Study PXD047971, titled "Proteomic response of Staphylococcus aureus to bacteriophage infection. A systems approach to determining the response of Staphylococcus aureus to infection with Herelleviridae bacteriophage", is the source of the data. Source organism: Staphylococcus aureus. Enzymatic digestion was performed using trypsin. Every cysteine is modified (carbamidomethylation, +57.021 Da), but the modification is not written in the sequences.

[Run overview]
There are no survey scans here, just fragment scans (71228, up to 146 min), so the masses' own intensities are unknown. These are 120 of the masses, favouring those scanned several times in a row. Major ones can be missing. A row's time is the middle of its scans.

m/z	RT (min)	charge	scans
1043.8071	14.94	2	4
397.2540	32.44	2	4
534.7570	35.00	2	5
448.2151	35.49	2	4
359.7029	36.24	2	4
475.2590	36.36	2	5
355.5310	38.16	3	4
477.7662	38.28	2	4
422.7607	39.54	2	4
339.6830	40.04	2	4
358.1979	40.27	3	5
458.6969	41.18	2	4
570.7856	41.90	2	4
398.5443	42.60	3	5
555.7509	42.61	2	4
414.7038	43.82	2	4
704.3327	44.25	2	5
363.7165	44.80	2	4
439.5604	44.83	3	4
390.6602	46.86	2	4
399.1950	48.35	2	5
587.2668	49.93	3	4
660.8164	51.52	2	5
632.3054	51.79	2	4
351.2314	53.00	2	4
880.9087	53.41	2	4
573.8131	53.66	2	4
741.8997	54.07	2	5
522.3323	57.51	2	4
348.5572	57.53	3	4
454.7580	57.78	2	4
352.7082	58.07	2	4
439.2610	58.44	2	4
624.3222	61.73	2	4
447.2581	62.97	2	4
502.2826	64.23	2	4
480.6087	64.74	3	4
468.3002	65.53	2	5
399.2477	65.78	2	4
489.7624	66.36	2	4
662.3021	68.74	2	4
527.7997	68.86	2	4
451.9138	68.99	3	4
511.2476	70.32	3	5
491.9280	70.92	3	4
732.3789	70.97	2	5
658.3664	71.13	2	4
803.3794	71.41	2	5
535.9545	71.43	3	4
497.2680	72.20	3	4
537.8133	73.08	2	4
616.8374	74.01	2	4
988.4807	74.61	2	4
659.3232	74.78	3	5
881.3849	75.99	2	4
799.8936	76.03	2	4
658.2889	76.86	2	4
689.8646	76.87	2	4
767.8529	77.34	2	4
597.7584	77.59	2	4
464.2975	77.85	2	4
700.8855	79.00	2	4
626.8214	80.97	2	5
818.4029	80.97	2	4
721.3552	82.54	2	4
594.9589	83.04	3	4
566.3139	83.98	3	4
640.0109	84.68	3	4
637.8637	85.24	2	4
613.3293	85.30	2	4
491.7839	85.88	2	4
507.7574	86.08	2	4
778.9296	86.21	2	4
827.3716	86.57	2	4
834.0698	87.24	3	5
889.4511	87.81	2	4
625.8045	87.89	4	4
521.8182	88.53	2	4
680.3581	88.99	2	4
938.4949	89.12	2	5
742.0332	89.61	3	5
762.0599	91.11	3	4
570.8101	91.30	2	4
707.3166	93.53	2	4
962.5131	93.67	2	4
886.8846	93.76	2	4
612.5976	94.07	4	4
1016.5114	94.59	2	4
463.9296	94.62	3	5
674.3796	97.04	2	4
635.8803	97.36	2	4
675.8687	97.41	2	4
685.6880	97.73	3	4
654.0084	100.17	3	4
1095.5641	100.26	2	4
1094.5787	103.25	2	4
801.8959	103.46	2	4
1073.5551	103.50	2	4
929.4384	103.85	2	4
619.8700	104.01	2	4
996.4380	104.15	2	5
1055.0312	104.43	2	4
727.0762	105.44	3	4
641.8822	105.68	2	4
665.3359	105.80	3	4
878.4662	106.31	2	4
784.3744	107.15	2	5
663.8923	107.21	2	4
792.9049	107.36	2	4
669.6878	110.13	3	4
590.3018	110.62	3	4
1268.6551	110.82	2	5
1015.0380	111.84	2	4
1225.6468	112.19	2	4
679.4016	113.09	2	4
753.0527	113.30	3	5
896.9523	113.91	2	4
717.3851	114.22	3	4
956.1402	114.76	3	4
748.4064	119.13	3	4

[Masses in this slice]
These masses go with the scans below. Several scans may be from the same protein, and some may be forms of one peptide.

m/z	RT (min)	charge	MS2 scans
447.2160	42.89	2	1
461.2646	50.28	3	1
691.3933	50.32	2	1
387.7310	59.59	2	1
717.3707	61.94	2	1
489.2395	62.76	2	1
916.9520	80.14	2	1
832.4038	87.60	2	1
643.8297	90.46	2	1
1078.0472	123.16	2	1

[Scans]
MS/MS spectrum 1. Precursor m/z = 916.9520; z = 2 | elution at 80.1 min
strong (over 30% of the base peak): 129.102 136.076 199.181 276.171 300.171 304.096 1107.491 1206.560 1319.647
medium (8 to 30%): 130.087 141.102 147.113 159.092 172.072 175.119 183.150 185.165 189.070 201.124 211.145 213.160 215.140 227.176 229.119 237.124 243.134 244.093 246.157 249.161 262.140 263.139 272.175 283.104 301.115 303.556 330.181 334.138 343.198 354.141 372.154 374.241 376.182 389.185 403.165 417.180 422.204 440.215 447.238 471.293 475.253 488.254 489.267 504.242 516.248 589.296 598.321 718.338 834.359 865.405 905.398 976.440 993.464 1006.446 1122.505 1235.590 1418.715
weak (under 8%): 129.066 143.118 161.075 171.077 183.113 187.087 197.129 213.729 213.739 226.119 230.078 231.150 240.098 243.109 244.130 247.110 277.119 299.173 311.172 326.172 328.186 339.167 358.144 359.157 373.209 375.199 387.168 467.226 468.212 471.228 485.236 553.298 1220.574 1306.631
Peak assignments:
129.102: y1-H2O
130.087: y1-NH3
147.113: y1
199.181: a2
227.176: b2
244.130: y2-H2O
262.140: y2
359.157: y3-NH3
376.182: y3
475.253: y4
589.296: y5
598.321: b6
718.338: y6
865.405: y7
976.440: y8-NH3
993.464: y8
1122.505: y9
1235.590: y10
1306.631: y11
Shortlist:
1) IIEGNALEQFENVNDK - 99%
Likely also present: GMDIVIVTTANTDEEAR (2+), giving y1 175.119, b2 189.070, y2 246.157, b3 304.096, y3 375.199, b4 417.180, y4 504.242, b5 516.248, y7 834.359, y8 905.398, y9 1006.446, y10 1107.491, y11 1206.560, y12 1319.647, y13 1418.715

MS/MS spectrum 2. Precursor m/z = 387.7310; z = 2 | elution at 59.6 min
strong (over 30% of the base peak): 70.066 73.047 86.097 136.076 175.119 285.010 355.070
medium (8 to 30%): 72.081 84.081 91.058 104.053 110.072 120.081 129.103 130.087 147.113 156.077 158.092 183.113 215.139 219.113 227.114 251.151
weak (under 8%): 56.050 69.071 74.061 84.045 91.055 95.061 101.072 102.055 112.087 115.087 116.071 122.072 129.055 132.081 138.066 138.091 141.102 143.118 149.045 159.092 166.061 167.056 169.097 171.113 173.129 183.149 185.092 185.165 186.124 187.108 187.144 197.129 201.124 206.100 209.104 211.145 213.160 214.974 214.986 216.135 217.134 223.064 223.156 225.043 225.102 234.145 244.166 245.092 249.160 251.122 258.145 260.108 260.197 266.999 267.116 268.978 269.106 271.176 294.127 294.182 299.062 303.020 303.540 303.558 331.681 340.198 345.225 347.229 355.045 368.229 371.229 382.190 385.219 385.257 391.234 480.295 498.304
Peak assignments: no assignments
Shortlist: not identified

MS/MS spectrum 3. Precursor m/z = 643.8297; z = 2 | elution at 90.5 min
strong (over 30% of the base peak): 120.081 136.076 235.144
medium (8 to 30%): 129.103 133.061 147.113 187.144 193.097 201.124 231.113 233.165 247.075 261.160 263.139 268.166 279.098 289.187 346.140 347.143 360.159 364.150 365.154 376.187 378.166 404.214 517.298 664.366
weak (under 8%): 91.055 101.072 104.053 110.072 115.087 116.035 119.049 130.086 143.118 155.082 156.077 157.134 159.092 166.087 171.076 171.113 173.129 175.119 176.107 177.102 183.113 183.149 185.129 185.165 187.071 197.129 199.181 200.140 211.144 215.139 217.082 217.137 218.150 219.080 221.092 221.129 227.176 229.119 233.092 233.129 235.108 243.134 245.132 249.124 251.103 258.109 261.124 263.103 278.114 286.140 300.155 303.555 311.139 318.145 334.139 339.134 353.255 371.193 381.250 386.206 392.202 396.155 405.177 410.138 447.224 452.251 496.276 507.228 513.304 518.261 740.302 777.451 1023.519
Peak assignments:
104.053: Imm-M
120.081: Imm-F
129.103: y1-H2O
130.086: y1-NH3
136.076: Imm-Y
147.113: y1
187.071: int(DA)
200.140: y2-H2O
201.124: y2-NH3
218.150: y2
219.080: int(DM-CO)
229.119: int(ID)
233.165: int(IF-CO)
235.144: a2
245.132: b2-H2O
247.075: int(DM)
251.103: int(YD-CO)
258.109: int(DAA)
261.160: int(IF)
263.139: b2
279.098: int(YD)
289.187: y3
300.155: int(IDA)
360.159: b3-H2O
371.193: int(IDAA)
376.187: int(FID)
378.166: b3
386.206: y4-H2O
392.202: int(MIF)
404.214: y4
410.138: int(YDM)
447.224: int(FIDA)
507.228: int(DMIF)
517.298: y5
664.366: y6
777.451: y7
1023.519: y9
Shortlist:
1) VYDMIFIDAAK via the M+1 peak - 99%

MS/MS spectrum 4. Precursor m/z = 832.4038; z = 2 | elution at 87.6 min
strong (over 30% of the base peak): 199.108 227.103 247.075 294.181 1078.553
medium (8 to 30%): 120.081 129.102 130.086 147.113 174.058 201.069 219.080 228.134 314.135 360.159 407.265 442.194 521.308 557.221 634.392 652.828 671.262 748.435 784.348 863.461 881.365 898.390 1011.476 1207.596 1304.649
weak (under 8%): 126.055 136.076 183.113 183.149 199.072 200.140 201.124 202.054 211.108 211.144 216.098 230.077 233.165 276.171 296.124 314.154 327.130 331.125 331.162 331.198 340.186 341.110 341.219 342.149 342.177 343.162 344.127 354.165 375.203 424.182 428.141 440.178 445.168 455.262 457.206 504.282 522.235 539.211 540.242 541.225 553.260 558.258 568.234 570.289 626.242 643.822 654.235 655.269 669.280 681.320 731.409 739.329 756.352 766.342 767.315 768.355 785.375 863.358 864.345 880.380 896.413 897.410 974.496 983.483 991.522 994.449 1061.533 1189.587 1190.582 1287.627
Peak assignments:
120.081: Imm-F
129.102: y1-H2O
130.086: y1-NH3
147.113: y1
183.149: int(LP-CO)
199.108: int(PE-CO)
200.140: int(NL-CO)
211.144: int(LP)
216.098: int(SQ)
219.080: a2
227.103: int(PE)
228.134: int(NL)
230.077: int(DN)
247.075: b2
276.171: y2-H2O
294.181: y2
296.124: int(PES-H2O)
314.135: int(PES)
331.125: int(SQD)
340.186: int(LPE)
341.219: int(LNL)
342.149: b3-H2O
342.177: int(NLN)
343.162: int(DNL)
360.159: b3
375.203: int(NLF)
407.265: y3
442.194: int(PESQ)
445.168: int(SQDN)
455.262: int(NLNL)
457.206: int(DNLN)
504.282: y4-NH3
521.308: y4
557.221: int(PESQD)
634.392: y5
643.822: y11-H2O++
652.828: y11++
655.269: b6-H2O
671.262: int(PESQDN)
731.409: y6-NH3
748.435: y6
863.461: y7
974.496: y8-NH3
991.522: y8
1061.533: y9-NH3
1078.553: y9
1189.587: y10-H2O
1190.582: y10-H2O iso1
1207.596: y10
1287.627: y11-NH3
1304.649: y11
Shortlist:
1) MDLPESQDNLNLFK - 99%

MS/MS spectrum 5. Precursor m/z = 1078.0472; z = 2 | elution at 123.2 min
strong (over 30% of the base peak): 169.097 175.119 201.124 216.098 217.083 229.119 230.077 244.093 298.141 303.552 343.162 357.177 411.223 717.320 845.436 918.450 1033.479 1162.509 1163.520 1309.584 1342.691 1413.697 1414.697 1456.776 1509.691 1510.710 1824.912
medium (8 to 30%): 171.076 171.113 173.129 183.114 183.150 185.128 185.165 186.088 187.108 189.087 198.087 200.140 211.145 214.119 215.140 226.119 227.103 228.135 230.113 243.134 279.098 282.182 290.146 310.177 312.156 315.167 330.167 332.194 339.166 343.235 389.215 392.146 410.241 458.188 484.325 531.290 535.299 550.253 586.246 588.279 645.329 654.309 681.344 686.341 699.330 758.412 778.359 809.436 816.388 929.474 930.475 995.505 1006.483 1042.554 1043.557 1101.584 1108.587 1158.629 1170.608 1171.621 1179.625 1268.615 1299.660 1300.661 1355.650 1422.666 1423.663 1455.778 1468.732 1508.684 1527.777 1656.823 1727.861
Peak assignments:
230.077: b2
310.177: y2
315.167: a3
343.162: b3
458.188: b4
550.253: y4-H2O
586.246: b5
681.344: y5
699.330: b6
809.436: y6
995.505: y8
1108.587: y9
1179.625: y10
1342.691: y11
1455.778: y12
1456.776: y12 iso1
Shortlist:
1) DNIDQLLYAIADKLEEYK via the M+1 peak - 90%

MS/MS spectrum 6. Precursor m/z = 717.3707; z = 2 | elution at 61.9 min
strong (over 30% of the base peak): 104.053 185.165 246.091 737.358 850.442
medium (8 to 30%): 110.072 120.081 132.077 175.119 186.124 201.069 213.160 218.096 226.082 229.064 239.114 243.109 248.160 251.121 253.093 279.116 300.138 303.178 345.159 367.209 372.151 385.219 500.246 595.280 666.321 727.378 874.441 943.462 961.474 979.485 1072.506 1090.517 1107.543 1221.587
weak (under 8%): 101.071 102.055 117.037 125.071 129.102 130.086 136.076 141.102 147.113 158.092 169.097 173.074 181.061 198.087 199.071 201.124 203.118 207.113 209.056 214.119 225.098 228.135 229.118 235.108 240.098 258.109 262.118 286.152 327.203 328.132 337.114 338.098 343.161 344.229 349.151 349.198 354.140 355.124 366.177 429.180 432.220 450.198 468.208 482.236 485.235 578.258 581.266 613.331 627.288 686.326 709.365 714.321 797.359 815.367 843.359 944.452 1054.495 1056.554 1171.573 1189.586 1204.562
Peak assignments:
101.071: Imm-Q
102.055: Imm-E
136.076: Imm-Y
158.092: y1-NH3
175.119: y1
185.165: a2
213.160: b2
286.152: y2-NH3
303.178: y2
327.203: b3
354.140: int(NQE-H2O)
372.151: int(NQE)
432.220: y3
485.235: int(INQE)
578.258: y4-NH3
595.280: y4
666.321: y5
737.358: y6
850.442: y7
961.474: y8-H2O
979.485: y8
1090.517: y9-NH3
1107.543: y9
1204.562: y10-NH3
1221.587: y10
Shortlist:
1) VINQELAAYEQR - 99%
Likely also present: MNVESFNLDHTK (2+), giving y1 147.113, b2 246.091, y2 248.160, b3 345.159, y3 385.219, y4 500.246, y5 613.331, y6 727.378, y7 874.441, y10 1189.586

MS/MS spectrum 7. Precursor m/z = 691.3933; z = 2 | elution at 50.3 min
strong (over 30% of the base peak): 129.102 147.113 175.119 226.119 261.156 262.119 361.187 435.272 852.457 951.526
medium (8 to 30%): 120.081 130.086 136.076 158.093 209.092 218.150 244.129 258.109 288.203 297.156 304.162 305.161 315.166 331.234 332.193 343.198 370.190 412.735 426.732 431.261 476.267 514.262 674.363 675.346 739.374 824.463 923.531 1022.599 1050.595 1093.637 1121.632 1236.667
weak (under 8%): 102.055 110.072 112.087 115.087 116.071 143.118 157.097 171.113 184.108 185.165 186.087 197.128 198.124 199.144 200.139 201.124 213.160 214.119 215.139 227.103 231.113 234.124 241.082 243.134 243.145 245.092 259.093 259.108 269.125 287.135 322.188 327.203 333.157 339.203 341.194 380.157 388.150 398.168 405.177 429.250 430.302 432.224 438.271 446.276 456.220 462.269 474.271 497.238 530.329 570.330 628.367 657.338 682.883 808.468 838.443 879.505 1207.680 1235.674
Peak assignments:
102.055: Imm-E
112.087: Imm-R-NH3
129.102: y1-H2O
130.086: y1-NH3
147.113: y1
215.139: a2
243.134: b2
243.145: y2-H2O
244.129: y2-NH3
261.156: y2
315.166: y3-NH3
332.193: y3
339.203: int(PQI)
361.187: b6-H2O++
370.190: b6++
426.732: b7++
431.261: y4
438.271: int(PQIV)
476.267: b8++
497.238: b4-NH3
514.262: b4
530.329: y5
570.330: y10++
682.883: precursor-NH3++
739.374: b6
824.463: a7
852.457: b7
923.531: a8
951.526: b8
1022.599: a9
1050.595: b9
1093.637: a10
1121.632: b10
1207.680: a11
1235.674: b11
Shortlist:
1) LEDRPQIVVANK - 99%

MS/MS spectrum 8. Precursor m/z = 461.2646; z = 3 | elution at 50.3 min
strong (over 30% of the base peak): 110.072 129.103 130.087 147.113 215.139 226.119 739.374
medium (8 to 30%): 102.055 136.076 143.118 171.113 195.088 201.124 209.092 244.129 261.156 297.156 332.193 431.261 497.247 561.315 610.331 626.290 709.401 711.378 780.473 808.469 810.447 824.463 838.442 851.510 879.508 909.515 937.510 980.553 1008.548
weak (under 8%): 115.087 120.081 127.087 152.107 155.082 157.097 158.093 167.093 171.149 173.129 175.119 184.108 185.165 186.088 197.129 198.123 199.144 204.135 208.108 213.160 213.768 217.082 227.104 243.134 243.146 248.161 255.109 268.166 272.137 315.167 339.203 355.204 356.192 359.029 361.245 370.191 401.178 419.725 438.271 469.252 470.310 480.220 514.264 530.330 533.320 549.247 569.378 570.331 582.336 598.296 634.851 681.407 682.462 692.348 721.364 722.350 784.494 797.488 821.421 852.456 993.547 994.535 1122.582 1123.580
Same neutral mass as scan 7, at another charge and at about the same time. The peaks in common include that scan's b6++, b7, y1, y2, y3, y4, y5 and y10++.
Peak assignments:
102.055: Imm-E
129.103: y1-H2O
130.087: y1-NH3
147.113: y1
215.139: a2
243.134: b2
243.146: y2-H2O
244.129: y2-NH3
261.156: y2
297.156: b5-H2O++
315.167: y3-NH3
332.193: y3
339.203: int(PQI)
370.191: b6++
401.178: int(EDR)
431.261: y4
438.271: int(PQIV)
497.247: int(DRPQ)
514.264: b4
530.330: y5
561.315: b10++
570.331: y10++
634.851: y11++
711.378: a6
721.364: b6-H2O
722.350: b6-NH3
739.374: b6
824.463: a7
852.456: b7
Shortlist:
1) LEDRPQIVVANK - 99%

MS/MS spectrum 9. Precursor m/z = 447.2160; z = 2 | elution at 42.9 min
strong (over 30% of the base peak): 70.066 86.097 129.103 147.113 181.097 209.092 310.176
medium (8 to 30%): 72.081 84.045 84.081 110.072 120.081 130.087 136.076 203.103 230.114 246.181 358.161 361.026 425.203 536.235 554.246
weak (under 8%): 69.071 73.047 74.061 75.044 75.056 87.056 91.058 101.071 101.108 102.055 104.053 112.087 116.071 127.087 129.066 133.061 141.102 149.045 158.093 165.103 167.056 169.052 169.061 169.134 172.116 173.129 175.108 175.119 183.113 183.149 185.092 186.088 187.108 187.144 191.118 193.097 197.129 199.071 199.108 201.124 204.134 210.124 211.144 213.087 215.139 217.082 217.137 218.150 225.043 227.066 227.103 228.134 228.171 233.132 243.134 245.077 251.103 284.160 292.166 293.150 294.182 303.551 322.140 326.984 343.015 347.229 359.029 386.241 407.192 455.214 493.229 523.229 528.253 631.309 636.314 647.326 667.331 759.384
Peak assignments:
70.066: Imm-P
84.045: Imm-E-H2O
84.081: Imm-K-NH3
86.097: Imm-L/I
101.108: Imm-K
102.055: a1
129.103: y1-H2O
130.087: y1-NH3
136.076: Imm-Y
147.113: y1
183.149: int(PI-CO)
199.108: a2
209.092: b2-H2O
211.144: int(PI)
215.139: int(IE-CO)
217.082: int(ED-CO)
227.066: int(ED-H2O)
227.103: b2
243.134: int(IE)
245.077: int(ED)
292.166: y2-H2O
293.150: y2-NH3
310.176: y2
358.161: int(IED)
407.192: y3-H2O
425.203: y3
455.214: int(PIED)
536.235: y4-H2O
554.246: y4
667.331: y5
Shortlist:
1) EPIEDYK - 95%

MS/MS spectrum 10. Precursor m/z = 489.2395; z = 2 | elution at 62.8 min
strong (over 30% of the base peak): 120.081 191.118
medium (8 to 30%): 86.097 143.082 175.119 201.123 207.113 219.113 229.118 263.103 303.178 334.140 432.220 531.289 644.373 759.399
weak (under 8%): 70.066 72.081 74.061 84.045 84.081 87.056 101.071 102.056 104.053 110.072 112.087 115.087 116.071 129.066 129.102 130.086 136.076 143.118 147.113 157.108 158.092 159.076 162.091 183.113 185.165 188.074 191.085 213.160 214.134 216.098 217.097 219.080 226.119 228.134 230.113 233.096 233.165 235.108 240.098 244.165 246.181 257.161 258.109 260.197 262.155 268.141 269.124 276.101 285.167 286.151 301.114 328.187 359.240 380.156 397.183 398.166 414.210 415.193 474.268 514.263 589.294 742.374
Peak assignments:
86.097: Imm-L/I
104.053: Imm-M
112.087: Imm-R-NH3
157.108: y1-H2O
158.092: y1-NH3
175.119: y1
191.085: a2
219.080: b2
276.101: b3
359.240: y3
474.268: y4
589.294: y5
742.374: y7-NH3
759.399: y7
Shortlist:
1) SMGIDDALR - 99%

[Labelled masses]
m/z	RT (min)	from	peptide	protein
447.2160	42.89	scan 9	EPIEDYK	obg
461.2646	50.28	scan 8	LEDRPQIVVANK	obg
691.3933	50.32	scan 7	LEDRPQIVVANK	obg
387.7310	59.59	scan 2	no label	-
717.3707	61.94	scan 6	VINQELAAYEQR	obg
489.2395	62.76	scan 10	SMGIDDALR	obg
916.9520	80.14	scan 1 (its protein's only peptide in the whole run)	IIEGNALEQFENVNDK	trmR (rests on one peptide)
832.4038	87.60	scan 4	MDLPESQDNLNLFK	obg
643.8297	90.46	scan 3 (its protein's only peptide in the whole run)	VYDMIFIDAAK via the M+1 peak	trmR (rests on one peptide)
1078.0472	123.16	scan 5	DNIDQLLYAIADKLEEYK via the M+1 peak	obg

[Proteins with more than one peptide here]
- Scans 1 and 3: 2 peptides of tRNA 5-hydroxyuridine methyltransferase (trmR, X5DW62). These scans cover residues 106-132 of its 212 residues.
- Scans 4, 5, 6, 7, 8, 9 and 10: 6 peptides of GTPase Obg (obg, Q99TK9). These scans cover residues 253-297, 315-332 and 401-409 of its 430 residues.